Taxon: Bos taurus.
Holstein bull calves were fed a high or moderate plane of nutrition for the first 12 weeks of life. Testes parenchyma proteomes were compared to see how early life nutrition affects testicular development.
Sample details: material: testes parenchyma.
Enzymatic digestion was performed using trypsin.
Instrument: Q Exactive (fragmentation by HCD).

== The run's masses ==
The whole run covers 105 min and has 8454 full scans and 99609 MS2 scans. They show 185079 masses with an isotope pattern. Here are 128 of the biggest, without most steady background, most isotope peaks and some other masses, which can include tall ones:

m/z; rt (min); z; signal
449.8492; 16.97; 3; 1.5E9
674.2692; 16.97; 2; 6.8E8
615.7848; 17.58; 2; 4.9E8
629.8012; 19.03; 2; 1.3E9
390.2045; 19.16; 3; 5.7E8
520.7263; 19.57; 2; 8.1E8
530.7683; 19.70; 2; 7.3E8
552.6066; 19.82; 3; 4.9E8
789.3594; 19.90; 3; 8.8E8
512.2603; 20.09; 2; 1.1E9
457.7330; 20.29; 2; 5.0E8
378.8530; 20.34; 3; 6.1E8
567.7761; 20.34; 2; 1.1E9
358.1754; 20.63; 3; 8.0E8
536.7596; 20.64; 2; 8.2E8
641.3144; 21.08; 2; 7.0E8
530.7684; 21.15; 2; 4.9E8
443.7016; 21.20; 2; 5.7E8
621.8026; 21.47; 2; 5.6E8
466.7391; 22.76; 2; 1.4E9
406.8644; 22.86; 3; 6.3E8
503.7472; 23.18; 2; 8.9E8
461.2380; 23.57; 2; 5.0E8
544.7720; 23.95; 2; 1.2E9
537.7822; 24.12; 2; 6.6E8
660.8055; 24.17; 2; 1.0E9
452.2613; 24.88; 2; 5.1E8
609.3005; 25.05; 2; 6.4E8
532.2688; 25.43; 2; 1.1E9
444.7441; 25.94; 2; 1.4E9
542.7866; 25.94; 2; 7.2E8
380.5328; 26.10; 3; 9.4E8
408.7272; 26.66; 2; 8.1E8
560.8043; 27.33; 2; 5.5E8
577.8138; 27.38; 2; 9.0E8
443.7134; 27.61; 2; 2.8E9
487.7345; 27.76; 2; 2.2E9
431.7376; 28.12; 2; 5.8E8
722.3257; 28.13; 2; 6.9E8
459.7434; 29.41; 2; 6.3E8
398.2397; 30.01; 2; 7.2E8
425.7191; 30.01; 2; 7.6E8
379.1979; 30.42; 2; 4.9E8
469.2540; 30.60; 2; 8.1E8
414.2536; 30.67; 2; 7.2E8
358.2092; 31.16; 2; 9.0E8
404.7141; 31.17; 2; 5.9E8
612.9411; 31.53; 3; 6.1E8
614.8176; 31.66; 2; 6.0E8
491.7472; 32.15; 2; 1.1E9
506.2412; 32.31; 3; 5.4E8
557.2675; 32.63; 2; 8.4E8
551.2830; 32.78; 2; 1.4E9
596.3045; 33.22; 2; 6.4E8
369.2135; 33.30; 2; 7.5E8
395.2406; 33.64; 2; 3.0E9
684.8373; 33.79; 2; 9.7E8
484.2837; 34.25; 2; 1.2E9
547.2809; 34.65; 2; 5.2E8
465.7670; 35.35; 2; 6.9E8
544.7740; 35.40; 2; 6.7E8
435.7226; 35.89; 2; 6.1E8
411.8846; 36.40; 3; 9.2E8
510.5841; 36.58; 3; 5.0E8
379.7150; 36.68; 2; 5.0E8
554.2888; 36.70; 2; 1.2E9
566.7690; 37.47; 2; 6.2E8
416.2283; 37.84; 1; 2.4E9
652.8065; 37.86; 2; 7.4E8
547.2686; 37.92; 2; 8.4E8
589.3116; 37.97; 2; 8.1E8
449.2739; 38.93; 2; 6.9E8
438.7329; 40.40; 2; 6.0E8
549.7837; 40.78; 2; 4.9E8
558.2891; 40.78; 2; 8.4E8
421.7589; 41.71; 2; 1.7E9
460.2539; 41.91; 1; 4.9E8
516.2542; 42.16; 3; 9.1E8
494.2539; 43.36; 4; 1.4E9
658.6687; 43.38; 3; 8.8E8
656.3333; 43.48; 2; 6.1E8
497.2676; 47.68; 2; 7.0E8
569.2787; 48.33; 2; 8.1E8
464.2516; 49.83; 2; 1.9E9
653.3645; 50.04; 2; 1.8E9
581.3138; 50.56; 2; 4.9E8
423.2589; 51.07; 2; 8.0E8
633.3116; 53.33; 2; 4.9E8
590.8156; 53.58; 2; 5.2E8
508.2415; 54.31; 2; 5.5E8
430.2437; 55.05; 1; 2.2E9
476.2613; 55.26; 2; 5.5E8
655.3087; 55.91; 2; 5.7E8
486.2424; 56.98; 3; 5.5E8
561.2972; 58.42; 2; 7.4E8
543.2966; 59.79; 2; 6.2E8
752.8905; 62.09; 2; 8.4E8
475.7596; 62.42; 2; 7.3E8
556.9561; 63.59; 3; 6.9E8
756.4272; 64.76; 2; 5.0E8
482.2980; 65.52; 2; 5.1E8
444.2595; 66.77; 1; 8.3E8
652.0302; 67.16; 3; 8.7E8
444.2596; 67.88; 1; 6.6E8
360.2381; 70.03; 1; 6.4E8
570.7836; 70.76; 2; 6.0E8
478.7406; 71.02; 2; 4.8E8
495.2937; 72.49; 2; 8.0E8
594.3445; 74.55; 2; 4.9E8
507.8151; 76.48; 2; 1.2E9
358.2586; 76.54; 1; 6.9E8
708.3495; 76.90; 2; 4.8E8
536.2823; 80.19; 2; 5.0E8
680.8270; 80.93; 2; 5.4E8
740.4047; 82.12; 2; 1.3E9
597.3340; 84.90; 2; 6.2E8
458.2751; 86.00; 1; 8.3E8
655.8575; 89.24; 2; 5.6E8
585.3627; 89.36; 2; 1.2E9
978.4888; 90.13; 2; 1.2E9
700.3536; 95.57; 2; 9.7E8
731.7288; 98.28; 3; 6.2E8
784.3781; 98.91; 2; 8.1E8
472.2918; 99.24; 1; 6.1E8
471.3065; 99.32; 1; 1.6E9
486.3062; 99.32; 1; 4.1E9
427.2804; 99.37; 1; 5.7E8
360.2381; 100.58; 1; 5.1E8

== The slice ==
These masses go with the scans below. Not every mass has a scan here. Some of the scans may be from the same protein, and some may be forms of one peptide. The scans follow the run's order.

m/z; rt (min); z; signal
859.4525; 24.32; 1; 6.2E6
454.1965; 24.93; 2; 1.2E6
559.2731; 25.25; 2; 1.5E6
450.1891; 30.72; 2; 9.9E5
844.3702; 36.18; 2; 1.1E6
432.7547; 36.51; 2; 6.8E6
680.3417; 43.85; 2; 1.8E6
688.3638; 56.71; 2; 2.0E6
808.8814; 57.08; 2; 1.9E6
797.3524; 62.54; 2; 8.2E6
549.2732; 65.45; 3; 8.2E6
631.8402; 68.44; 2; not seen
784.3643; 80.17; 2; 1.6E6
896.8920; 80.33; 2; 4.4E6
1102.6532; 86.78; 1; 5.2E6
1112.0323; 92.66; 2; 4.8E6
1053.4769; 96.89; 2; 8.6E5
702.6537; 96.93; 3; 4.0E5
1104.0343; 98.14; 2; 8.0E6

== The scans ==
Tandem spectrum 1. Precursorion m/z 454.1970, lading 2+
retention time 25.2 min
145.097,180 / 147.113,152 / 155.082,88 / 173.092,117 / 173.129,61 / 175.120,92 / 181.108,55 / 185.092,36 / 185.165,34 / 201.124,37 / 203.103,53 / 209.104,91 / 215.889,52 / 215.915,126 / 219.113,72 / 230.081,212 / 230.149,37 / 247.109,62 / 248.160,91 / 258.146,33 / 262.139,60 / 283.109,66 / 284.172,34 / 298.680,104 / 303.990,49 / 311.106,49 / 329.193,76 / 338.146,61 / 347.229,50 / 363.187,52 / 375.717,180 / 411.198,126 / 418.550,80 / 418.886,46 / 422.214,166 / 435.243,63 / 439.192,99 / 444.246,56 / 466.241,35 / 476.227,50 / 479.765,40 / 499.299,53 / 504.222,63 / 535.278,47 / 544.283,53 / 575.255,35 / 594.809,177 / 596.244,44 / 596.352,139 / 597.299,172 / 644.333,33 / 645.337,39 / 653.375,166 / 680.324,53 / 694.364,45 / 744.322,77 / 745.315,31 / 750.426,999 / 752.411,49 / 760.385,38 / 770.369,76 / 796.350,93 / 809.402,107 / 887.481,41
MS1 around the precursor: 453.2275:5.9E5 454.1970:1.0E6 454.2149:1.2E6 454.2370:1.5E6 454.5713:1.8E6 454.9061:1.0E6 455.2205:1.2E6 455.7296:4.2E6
Possible peptides:
* YM[Oxidation]SFTDK [0.90]
Source protein: Serine/threonine-protein kinase PAK 1 (PAK1, Q08E52)
Fragment assignments: 147.11 = y1 | 247.11 = b2-CH4SO | 262.14 = y2 | 283.11 = a2 | 311.11 = b2 | 363.19 = y3 | 680.32 = y6-CH4SO | 744.32 = y6
Further peaks fit a co-eluting peptide: ATTEAHPGPGIGPR [z=3] - 173.09 = b2 | 175.12 = y1 | 329.19 = y3 | 499.30 = y5 | 596.35 = y6 | 653.38 = y7 | 750.43 = y8 | 887.48 = y9

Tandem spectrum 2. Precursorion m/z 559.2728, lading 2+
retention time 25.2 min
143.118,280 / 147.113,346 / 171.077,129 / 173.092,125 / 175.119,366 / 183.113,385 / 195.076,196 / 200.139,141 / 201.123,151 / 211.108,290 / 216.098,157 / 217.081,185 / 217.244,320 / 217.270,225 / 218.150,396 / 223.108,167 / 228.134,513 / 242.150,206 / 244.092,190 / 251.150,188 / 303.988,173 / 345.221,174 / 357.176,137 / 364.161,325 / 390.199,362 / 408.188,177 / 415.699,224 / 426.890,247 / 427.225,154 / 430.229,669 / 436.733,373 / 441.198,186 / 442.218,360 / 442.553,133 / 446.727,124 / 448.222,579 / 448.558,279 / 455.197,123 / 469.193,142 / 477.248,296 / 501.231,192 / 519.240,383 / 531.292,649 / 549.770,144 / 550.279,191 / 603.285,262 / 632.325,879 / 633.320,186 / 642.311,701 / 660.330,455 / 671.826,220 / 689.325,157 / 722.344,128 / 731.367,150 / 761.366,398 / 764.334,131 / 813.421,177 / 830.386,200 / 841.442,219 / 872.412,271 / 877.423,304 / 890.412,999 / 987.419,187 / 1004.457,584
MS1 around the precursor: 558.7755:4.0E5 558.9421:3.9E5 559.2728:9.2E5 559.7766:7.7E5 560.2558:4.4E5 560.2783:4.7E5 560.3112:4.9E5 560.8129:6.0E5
Possible peptides:
* LNEELENEK [0.99]
Source protein: Rho GTPase activating protein 25 (ARHGAP25, F6R1C7)
Fragment assignments: 147.11 = y1 | 200.14 = a2 | 211.11 = b2-NH3 | 228.13 = b2 | 357.18 = b3 | 390.20 = y3 | 469.19 = b4-NH3 | 501.23 = y4-H2O | 519.24 = y4 | 632.33 = y5 | 761.37 = y6 | 890.41 = y7 | 987.42 = y8-NH3 | 1004.46 = y8

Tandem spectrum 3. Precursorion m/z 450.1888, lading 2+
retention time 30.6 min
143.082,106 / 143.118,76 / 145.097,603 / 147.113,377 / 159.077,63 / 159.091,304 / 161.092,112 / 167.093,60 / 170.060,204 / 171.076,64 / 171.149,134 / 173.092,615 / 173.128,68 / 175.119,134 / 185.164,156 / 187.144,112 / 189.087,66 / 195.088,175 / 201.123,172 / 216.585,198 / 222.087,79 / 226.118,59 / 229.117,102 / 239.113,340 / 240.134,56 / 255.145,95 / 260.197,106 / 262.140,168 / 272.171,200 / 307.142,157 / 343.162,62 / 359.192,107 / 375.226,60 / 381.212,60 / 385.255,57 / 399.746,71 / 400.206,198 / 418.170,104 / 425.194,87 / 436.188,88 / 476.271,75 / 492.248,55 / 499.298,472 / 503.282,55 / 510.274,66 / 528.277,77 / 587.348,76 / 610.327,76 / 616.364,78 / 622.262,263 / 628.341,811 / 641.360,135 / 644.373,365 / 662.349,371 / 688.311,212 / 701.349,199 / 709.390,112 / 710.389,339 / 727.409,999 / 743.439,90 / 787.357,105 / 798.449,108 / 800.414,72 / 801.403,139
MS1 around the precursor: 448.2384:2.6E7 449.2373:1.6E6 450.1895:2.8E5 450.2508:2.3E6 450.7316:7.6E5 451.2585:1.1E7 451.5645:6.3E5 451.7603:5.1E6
Possible peptides:
* GGYWEC[Carbamidomethyl]K [0.90]
Source protein: Oxysterol-binding protein (OSBP, E1BPW1)
Fragment assignments: 147.11 = y1 | 159.09 = imm. W | 307.14 = y2 | 418.17 = y3-H2O | 436.19 = y3 | 622.26 = y4
Further peaks fit a co-eluting peptide: TAVENLPR [z=2] - 173.09 = b2 | 175.12 = y1 | 272.17 = y2 | 385.26 = y3 | 499.30 = y4 | 628.34 = y5 | 727.41 = y6 | 798.45 = y7

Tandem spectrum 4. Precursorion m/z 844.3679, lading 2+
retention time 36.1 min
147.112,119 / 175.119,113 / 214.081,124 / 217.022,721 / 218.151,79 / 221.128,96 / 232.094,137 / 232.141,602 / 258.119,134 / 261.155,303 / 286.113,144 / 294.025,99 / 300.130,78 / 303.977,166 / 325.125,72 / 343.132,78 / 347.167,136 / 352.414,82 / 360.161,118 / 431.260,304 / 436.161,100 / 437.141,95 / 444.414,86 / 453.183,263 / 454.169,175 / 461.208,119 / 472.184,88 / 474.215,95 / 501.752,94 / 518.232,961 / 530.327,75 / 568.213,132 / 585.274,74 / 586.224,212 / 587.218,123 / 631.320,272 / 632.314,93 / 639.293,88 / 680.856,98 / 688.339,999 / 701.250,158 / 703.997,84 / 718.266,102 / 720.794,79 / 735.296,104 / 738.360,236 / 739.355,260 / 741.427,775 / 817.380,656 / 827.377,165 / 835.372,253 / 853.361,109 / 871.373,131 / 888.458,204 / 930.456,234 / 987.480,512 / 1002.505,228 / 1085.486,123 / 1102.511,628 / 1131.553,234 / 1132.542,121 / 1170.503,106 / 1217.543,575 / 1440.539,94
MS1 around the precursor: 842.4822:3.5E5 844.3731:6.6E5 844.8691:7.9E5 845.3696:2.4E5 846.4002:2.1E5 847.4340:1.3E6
Possible peptides:
* GGGGGGQDN[Deamidated]GLEGLGNDGR [0.99]
Source protein: U1 small nuclear ribonucleoprotein 70 kDa (SNRNP70, Q1RMR2)
Fragment assignments: 175.12 = y1 | 232.14 = y2 | 258.12 = a5 | 286.11 = b5 | 300.13 = int. GGGQ | 325.13 = b6-H2O | 343.13 = b6 | 347.17 = y3 | 453.18 = b7-H2O | 454.17 = b7-NH3 | 461.21 = y4 | 518.23 = y5 | 568.21 = b8-H2O | 586.22 = b8 | 631.32 = y6 | 688.34 = y7 | 701.25 = b9 | 817.38 = y8 | 835.37 = precursor-H2O++ | 930.46 = y9 | 987.48 = y10 | 1085.49 = y11-NH3 | 1102.51 = y11 | 1170.50 = b14 | 1217.54 = y12

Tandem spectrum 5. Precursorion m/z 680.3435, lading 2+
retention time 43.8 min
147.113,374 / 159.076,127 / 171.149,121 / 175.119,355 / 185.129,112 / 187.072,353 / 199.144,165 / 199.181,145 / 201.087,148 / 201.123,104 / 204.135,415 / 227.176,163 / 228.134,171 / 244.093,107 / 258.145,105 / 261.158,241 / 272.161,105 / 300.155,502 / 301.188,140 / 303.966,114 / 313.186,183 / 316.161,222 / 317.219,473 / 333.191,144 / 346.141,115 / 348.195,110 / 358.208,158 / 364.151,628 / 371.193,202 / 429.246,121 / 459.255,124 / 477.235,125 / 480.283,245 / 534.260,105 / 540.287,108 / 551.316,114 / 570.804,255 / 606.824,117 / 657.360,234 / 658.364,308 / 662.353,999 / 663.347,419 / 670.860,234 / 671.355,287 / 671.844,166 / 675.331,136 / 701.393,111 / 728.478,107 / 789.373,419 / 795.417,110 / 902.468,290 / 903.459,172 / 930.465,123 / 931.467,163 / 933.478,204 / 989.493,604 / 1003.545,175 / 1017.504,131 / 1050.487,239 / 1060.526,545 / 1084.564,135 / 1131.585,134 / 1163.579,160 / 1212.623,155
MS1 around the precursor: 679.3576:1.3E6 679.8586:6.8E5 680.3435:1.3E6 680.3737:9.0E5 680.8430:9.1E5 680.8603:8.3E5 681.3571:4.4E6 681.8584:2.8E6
Possible peptides:
* DALASLNSETGPGK [0.99]
Source protein: Rho GTPase activating protein 25 (ARHGAP25, F6R1C7)
Fragment assignments: 147.11 = y1 | 159.08 = a2 | 187.07 = b2 | 204.14 = y2 | 272.16 = a3 | 300.16 = b3 | 301.19 = y3 | 358.21 = y4 | 371.19 = b4 | 459.26 = y5 | 675.33 = y7 | 789.37 = y8 | 902.47 = y9 | 989.49 = y10 | 1060.53 = y11

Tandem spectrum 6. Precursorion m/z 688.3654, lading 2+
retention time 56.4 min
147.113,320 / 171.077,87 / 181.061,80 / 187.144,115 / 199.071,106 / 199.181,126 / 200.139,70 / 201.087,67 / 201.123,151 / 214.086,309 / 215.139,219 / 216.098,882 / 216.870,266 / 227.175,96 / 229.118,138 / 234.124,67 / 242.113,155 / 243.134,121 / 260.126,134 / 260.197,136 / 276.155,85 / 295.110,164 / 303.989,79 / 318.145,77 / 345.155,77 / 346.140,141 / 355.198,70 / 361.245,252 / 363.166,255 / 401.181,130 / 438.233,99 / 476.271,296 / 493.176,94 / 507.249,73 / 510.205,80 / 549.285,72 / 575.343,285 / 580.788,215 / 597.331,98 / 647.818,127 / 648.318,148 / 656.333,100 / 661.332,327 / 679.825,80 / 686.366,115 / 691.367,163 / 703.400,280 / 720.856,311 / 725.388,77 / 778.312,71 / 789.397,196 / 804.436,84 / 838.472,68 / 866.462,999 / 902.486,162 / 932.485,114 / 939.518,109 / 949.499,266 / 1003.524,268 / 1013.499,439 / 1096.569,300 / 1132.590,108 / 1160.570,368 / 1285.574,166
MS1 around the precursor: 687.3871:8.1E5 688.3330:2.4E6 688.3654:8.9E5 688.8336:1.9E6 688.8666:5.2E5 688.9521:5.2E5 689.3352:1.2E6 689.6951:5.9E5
Possible peptides:
* SATITLQPM[Oxidation]EIR [0.60]
* SATITLQP[Oxidation]MEIR [0.20]
Source protein: Lysosomal alpha-mannosidase (MAN2B1, Q29451)
Fragment assignments for the first candidate: 242.11 = b3-H2O | 260.13 = b3 | 355.20 = b4-H2O | 661.33 = y5 | 789.40 = y6 | 902.49 = y7 | 1003.52 = y8

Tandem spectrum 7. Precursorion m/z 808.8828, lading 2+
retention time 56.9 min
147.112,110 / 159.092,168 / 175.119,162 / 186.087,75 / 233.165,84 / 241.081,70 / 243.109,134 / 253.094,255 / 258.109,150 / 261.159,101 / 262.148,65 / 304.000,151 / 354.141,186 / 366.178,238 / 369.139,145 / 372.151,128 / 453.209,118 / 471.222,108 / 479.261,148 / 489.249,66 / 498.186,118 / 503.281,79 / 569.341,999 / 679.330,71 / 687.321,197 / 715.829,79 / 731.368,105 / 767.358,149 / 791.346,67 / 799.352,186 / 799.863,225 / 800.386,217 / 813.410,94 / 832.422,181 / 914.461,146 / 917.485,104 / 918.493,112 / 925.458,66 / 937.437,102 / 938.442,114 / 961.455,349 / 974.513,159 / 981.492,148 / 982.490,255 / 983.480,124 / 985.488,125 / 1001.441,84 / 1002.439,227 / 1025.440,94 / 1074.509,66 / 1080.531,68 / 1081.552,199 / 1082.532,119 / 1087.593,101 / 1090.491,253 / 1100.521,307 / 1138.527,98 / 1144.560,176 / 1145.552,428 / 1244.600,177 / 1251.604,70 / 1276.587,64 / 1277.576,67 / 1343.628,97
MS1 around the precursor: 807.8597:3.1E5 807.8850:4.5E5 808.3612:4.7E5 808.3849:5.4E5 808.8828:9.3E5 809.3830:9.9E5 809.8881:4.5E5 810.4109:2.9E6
Possible peptides:
* SSVGWDATEDPPISR [0.99]
Source protein: Rho GTPase activating protein 25 (ARHGAP25, F6R1C7)
Fragment assignments: 159.09 = imm. W | 175.12 = y1 | 262.15 = y2 | 569.34 = y5 | 799.86 = precursor-H2O++ | 813.41 = y7 | 914.46 = y8 | 985.49 = y9 | 1100.52 = y10 | 1343.63 = y12

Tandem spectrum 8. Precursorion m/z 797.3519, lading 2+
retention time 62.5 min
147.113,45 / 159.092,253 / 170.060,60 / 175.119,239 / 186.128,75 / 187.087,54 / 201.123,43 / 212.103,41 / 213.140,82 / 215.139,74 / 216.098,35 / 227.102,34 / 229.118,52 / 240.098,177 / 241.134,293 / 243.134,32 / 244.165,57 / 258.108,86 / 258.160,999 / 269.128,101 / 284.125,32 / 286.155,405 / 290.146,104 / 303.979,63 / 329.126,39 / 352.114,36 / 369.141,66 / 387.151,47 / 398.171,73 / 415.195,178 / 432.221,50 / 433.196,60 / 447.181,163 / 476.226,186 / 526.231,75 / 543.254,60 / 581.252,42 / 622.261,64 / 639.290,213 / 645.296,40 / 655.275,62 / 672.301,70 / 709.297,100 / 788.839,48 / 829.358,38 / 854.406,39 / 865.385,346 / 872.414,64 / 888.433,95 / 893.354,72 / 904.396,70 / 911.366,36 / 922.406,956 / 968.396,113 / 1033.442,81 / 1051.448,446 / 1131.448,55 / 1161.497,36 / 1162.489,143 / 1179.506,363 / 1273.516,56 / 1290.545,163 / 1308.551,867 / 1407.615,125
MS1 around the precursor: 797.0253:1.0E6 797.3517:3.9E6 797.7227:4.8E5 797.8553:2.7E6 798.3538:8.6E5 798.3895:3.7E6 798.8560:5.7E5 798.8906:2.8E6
Possible peptides:
* WVEQEGPEYWDR [0.99]
Source protein: BOLA class I histocompatibility antigen, alpha chain BL3-6 (P13752)
Fragment assignments: 159.09 = imm. W | 175.12 = y1 | 201.12 = int. VE-CO | 227.10 = int. PE | 229.12 = int. VE | 240.10 = int. EQ-H2O | 258.11 = int. EQ | 258.16 = a2 | 284.13 = int. EGP | 286.16 = b2 | 290.15 = y2 | 369.14 = int. EQE-H2O | 387.15 = int. EQE | 415.20 = b3 | 433.20 = y6++ | 476.23 = y3 | 526.23 = y8++ | 543.25 = b4 | 581.25 = y9-H2O++ | 622.26 = y4-NH3 | 639.29 = y4 | 655.28 = b5-NH3 | 672.30 = b5 | 788.84 = precursor-NH3++ | 865.39 = y6 | 904.40 = y7-H2O | 922.41 = y7 | 1033.44 = y8-H2O | 1051.45 = y8 | 1161.50 = y9-H2O | 1162.49 = y9-NH3 | 1179.51 = y9 | 1290.55 = y10-H2O | 1308.55 = y10 | 1407.62 = y11

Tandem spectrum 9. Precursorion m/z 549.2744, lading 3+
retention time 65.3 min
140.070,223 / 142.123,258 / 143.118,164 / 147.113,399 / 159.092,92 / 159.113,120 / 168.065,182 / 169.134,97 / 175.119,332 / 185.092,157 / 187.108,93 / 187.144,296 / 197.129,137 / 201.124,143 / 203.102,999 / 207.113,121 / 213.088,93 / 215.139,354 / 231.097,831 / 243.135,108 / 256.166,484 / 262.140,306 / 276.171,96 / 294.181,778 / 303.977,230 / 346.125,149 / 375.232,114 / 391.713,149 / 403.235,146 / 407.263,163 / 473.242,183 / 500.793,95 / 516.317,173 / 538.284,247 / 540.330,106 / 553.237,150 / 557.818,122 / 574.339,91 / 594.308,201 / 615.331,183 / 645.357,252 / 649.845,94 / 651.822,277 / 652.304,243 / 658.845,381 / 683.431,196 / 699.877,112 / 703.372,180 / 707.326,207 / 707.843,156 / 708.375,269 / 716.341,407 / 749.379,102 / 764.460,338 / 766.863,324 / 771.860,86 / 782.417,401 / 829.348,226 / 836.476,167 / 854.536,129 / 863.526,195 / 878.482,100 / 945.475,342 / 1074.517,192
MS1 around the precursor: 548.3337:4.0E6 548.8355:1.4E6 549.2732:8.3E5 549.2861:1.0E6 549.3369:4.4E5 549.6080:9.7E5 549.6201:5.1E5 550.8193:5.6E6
Possible peptides:
* LTEDLEYHELLDR [0.99]
Source protein: Oxysterol-binding protein (OSBP, E1BPW1)
Fragment assignments: 175.12 = y1 | 187.14 = a2 | 197.13 = b2-H2O | 215.14 = b2 | 346.13 = int. TED | 391.71 = y6++ | 403.24 = y3 | 473.24 = y7++ | 516.32 = y4 | 594.31 = y9++ | 645.36 = y5 | 651.82 = y10++ | 707.33 = y11-H2O++ | 716.34 = y11++ | 766.86 = y12++ | 782.42 = y6 | 945.48 = y7 | 1074.52 = y8

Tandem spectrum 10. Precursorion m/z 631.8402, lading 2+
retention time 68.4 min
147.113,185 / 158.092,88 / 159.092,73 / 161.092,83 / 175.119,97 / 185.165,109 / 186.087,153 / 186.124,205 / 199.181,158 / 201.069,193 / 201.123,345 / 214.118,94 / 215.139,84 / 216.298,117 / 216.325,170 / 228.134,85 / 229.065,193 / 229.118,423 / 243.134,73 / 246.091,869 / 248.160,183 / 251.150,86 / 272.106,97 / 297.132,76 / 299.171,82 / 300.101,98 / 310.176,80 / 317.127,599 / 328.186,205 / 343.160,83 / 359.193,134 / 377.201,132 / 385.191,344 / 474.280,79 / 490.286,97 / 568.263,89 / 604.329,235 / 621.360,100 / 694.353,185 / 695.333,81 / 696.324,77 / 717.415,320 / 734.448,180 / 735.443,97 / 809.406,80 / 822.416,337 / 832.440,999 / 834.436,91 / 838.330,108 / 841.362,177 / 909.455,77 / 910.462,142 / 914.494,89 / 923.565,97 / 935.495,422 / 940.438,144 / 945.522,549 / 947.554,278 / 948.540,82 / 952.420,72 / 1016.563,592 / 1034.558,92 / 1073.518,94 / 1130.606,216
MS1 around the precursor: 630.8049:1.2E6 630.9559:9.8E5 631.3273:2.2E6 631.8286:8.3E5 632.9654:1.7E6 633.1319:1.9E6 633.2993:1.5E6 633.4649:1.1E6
Possible peptides:
* DLVIQNEYLR [0.99]
Source protein: Lysosomal alpha-mannosidase (MAN2B1, Q29451)
Fragment assignments: 158.09 = y1-NH3 | 175.12 = y1 | 201.12 = a2 | 229.12 = b2 | 310.18 = b3-H2O | 328.19 = b3 | 694.35 = y5 | 822.42 = y6 | 935.50 = y7 | 1016.56 = y8-H2O | 1034.56 = y8 | 1130.61 = y9-NH3

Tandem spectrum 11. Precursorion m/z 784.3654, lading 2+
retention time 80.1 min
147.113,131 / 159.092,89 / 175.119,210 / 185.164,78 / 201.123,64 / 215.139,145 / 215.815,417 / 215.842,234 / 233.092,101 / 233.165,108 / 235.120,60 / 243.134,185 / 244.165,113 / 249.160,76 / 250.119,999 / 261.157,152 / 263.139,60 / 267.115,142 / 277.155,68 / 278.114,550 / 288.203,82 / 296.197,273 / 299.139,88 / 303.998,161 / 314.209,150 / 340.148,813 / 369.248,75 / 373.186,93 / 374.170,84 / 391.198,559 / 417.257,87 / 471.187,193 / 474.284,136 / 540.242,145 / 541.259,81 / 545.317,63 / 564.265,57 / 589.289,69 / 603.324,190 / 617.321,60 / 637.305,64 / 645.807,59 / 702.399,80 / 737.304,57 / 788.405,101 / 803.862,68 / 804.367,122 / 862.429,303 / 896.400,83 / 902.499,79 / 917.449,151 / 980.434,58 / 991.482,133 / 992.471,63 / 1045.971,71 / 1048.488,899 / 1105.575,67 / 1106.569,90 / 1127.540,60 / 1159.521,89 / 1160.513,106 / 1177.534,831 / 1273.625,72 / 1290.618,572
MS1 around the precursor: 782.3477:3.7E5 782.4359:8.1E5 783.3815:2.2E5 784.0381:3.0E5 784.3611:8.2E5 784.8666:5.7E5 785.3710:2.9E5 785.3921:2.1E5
Possible peptides:
* NYLEGEC[Carbamidomethyl]VEWLR [0.99]
Source protein: BOLA class I histocompatibility antigen, alpha chain BL3-6 (P13752)
Fragment assignments: 159.09 = imm. W | 175.12 = y1 | 215.14 = int. LE-CO | 243.13 = int. LE | 249.16 = int. YL-CO | 250.12 = a2 | 277.16 = int. YL | 278.11 = b2 | 288.20 = y2 | 373.19 = b3-H2O | 374.17 = b3-NH3 | 391.20 = b3 | 474.28 = y3 | 603.32 = y4 | 637.31 = y10-NH3++ | 645.81 = y10++ | 702.40 = y5 | 862.43 = y6 | 1048.49 = y8 | 1159.52 = y9-H2O | 1160.51 = y9-NH3 | 1177.53 = y9 | 1290.62 = y10

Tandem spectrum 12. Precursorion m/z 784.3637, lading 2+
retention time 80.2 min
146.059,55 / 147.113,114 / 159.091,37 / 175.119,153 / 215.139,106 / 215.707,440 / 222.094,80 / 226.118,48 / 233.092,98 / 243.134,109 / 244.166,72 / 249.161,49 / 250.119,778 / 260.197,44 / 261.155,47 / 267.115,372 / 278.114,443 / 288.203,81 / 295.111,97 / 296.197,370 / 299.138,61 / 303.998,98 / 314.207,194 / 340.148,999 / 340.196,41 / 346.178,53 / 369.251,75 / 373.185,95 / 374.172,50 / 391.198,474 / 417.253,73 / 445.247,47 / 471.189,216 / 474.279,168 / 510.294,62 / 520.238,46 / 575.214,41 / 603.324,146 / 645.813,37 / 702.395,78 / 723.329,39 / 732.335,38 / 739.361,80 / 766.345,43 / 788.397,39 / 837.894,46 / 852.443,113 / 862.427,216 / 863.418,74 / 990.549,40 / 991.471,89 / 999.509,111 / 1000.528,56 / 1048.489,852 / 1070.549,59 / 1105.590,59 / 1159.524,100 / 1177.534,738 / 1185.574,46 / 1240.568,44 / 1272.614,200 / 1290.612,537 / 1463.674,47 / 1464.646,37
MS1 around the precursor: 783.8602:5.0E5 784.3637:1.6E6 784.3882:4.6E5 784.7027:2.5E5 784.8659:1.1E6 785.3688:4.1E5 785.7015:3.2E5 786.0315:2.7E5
Same precursor as scan 11 and at about the same time. The peaks in common include that scan's y3, y4, y5, y6, y8, y9, y10 and y10++.
Possible peptides:
* NYLEGEC[Carbamidomethyl]VEWLR [0.99]
Source protein: BOLA class I histocompatibility antigen, alpha chain BL3-6 (P13752)
Fragment assignments: 159.09 = imm. W | 175.12 = y1 | 215.14 = int. LE-CO | 243.13 = int. LE | 250.12 = a2 | 278.11 = b2 | 288.20 = y2 | 373.19 = b3-H2O | 374.17 = b3-NH3 | 391.20 = b3 | 474.28 = y3 | 520.24 = b4 | 603.32 = y4 | 645.81 = y10++ | 702.40 = y5 | 862.43 = y6 | 991.47 = y7 | 1048.49 = y8 | 1159.52 = y9-H2O | 1177.53 = y9 | 1272.61 = y10-H2O | 1290.61 = y10

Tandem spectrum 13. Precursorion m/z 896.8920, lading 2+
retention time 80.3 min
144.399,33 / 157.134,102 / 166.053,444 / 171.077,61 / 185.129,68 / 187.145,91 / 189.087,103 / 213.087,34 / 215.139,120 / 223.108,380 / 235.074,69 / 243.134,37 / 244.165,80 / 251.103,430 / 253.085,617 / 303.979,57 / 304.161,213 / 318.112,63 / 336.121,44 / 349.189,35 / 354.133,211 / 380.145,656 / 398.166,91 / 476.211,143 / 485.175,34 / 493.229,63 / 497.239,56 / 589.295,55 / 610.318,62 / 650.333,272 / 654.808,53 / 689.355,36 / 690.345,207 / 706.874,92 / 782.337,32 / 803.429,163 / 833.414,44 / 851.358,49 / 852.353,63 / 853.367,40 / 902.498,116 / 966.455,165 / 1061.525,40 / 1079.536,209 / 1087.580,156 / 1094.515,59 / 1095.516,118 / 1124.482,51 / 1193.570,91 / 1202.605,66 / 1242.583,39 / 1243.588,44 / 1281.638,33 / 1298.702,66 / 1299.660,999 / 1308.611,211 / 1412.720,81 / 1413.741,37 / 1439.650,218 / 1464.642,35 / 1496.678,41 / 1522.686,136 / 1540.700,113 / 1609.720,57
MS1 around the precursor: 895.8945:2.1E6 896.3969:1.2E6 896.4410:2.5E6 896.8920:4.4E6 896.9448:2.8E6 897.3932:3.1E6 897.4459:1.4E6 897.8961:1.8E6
Possible peptides:
* AISEELDHALNDMTSM[Oxidation] [0.99]
Source protein: a variant or close relative of Tropomyosin alpha-1 chain (TPM1, Q5KR49)
Fragment assignments: 157.13 = a2 | 166.05 = y1 | 185.13 = b2 | 189.09 = y2-CH4SO | 235.07 = y2-H2O | 244.17 = a3 | 253.09 = y2 | 336.12 = y3-H2O | 354.13 = y3 | 485.18 = y4 | 654.81 = b12++ | 966.46 = b9 | 1061.53 = b10-H2O | 1079.54 = b10 | 1193.57 = b11 | 1308.61 = b12 | 1439.65 = b13 | 1522.69 = b14-H2O | 1540.70 = b14 | 1609.72 = b15-H2O

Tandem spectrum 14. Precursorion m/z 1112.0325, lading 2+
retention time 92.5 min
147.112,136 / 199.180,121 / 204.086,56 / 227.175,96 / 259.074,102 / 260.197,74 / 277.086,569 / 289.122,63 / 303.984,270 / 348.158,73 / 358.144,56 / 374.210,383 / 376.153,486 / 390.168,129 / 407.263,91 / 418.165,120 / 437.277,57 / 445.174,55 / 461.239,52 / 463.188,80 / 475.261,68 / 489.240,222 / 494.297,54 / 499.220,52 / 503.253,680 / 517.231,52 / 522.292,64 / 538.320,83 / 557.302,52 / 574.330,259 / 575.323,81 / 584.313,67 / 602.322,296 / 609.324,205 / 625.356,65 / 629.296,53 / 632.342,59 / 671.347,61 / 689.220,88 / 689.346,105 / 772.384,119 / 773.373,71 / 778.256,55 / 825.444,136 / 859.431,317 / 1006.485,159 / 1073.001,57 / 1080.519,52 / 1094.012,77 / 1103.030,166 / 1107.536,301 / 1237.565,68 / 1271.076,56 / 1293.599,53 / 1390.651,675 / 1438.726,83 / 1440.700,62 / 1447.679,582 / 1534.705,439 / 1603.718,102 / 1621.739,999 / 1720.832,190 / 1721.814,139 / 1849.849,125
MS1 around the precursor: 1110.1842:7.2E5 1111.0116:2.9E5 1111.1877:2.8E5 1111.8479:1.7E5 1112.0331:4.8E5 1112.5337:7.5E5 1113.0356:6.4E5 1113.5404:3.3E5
Possible peptides:
* LIM[Oxidation]EVSSGPGETFSYSDFLK [0.99]
Source protein: Allograft inflammatory factor 1 (AIF1, Q9BDK2)
Fragment assignments: 147.11 = y1 | 199.18 = a2 | 227.18 = b2 | 259.07 = int. M[Oxidation]E-H2O | 260.20 = y2 | 277.09 = int. M[Oxidation]E | 358.14 = int. M[Oxidation]EV-H2O | 374.21 = b3 | 376.15 = int. M[Oxidation]EV | 390.17 = int. IM[Oxidation]E | 407.26 = y3 | 463.19 = int. M[Oxidation]EVS | 475.26 = a4 | 489.24 = int. IM[Oxidation]EV | 499.22 = int. TFSY | 503.25 = b4 | 522.29 = y4 | 538.32 = b5-CH4SO | 574.33 = a5 | 584.31 = b5-H2O | 602.32 = b5 | 609.32 = y5 | 625.36 = b6-CH4SO | 671.35 = b6-H2O | 772.38 = y6 | 1006.49 = y8 | 1103.03 = precursor-H2O++ | 1107.54 = y9 | 1293.60 = y11 | 1390.65 = y12 | 1447.68 = y13 | 1534.71 = y14 | 1603.72 = y15-H2O | 1621.74 = y15 | 1849.85 = y17

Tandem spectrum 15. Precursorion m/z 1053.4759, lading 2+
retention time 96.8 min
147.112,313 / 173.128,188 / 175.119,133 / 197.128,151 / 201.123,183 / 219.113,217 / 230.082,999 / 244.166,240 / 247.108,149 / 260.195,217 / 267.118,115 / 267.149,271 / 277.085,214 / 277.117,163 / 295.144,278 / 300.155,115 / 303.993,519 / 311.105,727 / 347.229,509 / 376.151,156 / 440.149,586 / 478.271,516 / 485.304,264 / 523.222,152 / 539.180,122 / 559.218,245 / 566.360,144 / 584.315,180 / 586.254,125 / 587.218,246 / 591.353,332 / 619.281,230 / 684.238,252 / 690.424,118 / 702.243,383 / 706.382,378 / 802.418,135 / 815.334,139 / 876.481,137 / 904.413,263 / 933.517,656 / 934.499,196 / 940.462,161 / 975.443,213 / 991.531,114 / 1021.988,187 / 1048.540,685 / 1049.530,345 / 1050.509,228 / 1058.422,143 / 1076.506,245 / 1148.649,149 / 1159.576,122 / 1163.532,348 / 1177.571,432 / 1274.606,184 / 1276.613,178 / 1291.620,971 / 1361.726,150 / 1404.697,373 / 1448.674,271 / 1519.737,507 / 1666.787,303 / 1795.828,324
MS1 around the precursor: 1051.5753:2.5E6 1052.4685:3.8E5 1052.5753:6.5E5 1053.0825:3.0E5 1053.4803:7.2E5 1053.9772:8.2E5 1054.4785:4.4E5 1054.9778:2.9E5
Possible peptides:
* YM[Oxidation]EFDLNEDGGIDIMSLK [0.99]
Source protein: Allograft inflammatory factor 1 (AIF1, Q9BDK2)
Fragment assignments: 147.11 = y1 | 173.13 = int. SL-CO | 201.12 = int. SL | 247.11 = b2-CH4SO | 260.20 = y2 | 277.09 = int. M[Oxidation]E | 277.12 = int. EF | 311.11 = b2 | 347.23 = y3 | 376.15 = b3-CH4SO | 440.15 = b3 | 478.27 = y4 | 523.22 = b4-CH4SO | 539.18 = int. M[Oxidation]EFD | 559.22 = a4 | 587.22 = b4 | 591.35 = y5 | 684.24 = b5-H2O | 702.24 = b5 | 706.38 = y6 | 815.33 = b6 | 876.48 = y8 | 933.52 = y9 | 1048.54 = y10 | 1058.42 = b8 | 1159.58 = y11-H2O | 1177.57 = y11 | 1274.61 = y12-NH3 | 1291.62 = y12 | 1404.70 = y13 | 1519.74 = y14 | 1666.79 = y15 | 1795.83 = y16

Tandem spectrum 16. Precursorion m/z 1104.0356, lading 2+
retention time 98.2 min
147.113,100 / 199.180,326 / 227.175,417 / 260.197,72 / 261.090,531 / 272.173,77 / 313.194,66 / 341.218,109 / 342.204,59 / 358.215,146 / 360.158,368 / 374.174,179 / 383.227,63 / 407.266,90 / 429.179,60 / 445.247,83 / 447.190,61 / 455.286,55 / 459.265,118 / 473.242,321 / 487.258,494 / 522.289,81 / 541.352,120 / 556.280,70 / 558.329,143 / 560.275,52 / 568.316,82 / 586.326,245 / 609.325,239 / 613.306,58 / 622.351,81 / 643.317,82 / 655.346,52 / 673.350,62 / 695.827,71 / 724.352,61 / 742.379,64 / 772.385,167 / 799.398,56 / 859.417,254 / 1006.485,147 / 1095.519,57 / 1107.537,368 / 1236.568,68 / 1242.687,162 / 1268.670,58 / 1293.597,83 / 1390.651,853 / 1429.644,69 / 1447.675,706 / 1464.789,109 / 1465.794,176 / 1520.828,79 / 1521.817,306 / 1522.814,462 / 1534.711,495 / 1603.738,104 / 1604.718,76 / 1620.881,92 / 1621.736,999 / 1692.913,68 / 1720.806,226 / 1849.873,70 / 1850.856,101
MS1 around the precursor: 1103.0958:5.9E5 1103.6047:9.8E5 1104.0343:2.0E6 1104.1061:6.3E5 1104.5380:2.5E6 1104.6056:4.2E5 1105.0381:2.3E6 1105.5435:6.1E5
Relative to scan 14, this peptide measures about 15.99 Da lighter. Recurring here: scan 14's y6, y8, y9, y11, y12, y13, y14 and y15. Moved by the same mass: that scan's b3 to 358.22, b4 to 487.26, b5 to 586.33.
Possible peptides:
* LIMEVSSGPGETFSYSDFLK [0.99]
Source protein: Allograft inflammatory factor 1 (AIF1, Q9BDK2)
Fragment assignments: 147.11 = y1 | 199.18 = a2 | 227.18 = b2 | 260.20 = y2 | 261.09 = int. ME | 358.22 = b3 | 360.16 = int. MEV | 374.17 = int. IME | 407.27 = y3 | 447.19 = int. MEVS | 459.27 = a4 | 473.24 = int. IMEV | 487.26 = b4 | 522.29 = y4 | 558.33 = a5 | 568.32 = b5-H2O | 586.33 = b5 | 609.33 = y5 | 655.35 = b6-H2O | 673.35 = b6 | 695.83 = y12++ | 742.38 = b7-H2O | 772.39 = y6 | 799.40 = b8-H2O | 859.42 = y7 | 1006.49 = y8 | 1095.52 = precursor-NH3++ | 1107.54 = y9 | 1236.57 = y10 | 1293.60 = y11 | 1390.65 = y12 | 1429.64 = y13-H2O | 1447.68 = y13 | 1534.71 = y14 | 1603.74 = y15-H2O | 1604.72 = y15-NH3 | 1621.74 = y15 | 1720.81 = y16

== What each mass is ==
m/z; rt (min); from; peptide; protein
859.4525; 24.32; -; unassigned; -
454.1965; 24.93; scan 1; YM[Oxidation]SFTDK; PAK1
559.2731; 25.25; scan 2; LNEELENEK; ARHGAP25
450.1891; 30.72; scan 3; GGYWEC[Carbamidomethyl]K; OSBP
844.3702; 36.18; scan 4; GGGGGGQDN[Deamidated]GLEGLGNDGR; SNRNP70
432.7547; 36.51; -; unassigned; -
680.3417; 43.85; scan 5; DALASLNSETGPGK; ARHGAP25
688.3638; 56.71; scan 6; SATITLQPM[Oxidation]EIR (site uncertain); MAN2B1
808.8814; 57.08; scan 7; SSVGWDATEDPPISR; ARHGAP25
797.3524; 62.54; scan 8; WVEQEGPEYWDR; BOLA class I histocompatibility antigen, alpha chain BL3-6 (P13752)
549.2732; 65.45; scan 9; LTEDLEYHELLDR; OSBP
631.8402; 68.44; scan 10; DLVIQNEYLR; MAN2B1
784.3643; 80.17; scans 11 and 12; NYLEGEC[Carbamidomethyl]VEWLR; BOLA class I histocompatibility antigen, alpha chain BL3-6 (P13752)
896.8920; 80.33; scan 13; AISEELDHALNDMTSM[Oxidation]; a variant or close relative of TPM1
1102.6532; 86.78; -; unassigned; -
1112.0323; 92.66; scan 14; LIM[Oxidation]EVSSGPGETFSYSDFLK; AIF1
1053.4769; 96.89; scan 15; YM[Oxidation]EFDLNEDGGIDIMSLK; AIF1
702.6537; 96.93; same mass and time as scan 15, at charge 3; YM[Oxidation]EFDLNEDGGIDIMSLK; AIF1
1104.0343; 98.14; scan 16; LIMEVSSGPGETFSYSDFLK; AIF1

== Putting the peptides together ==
- Scans 2, 5 and 7: 3 peptides of Rho GTPase activating protein 25 (ARHGAP25, F6R1C7). These scans cover residues 405-419, 550-563 and 613-621 of its 666 residues.
- Scans 3 and 9: 2 peptides of Oxysterol-binding protein (OSBP, E1BPW1). These scans cover residues 451-463 and 790-796 of its 808 residues.
- Scans 6 and 10: 2 peptides of Lysosomal alpha-mannosidase (MAN2B1, Q29451). These scans cover residues 593-602 and 976-987 of its 999 residues.
- Scans 8, 11 and 12: 2 peptides of BOLA class I histocompatibility antigen, alpha chain BL3-6 (P13752). These scans cover residues 72-83 and 179-190 of its 360 residues.
- Scans 14, 15 and 16: 2 peptides of Allograft inflammatory factor 1 (AIF1, Q9BDK2). These scans cover residues 54-71 and 89-108 of its 147 residues.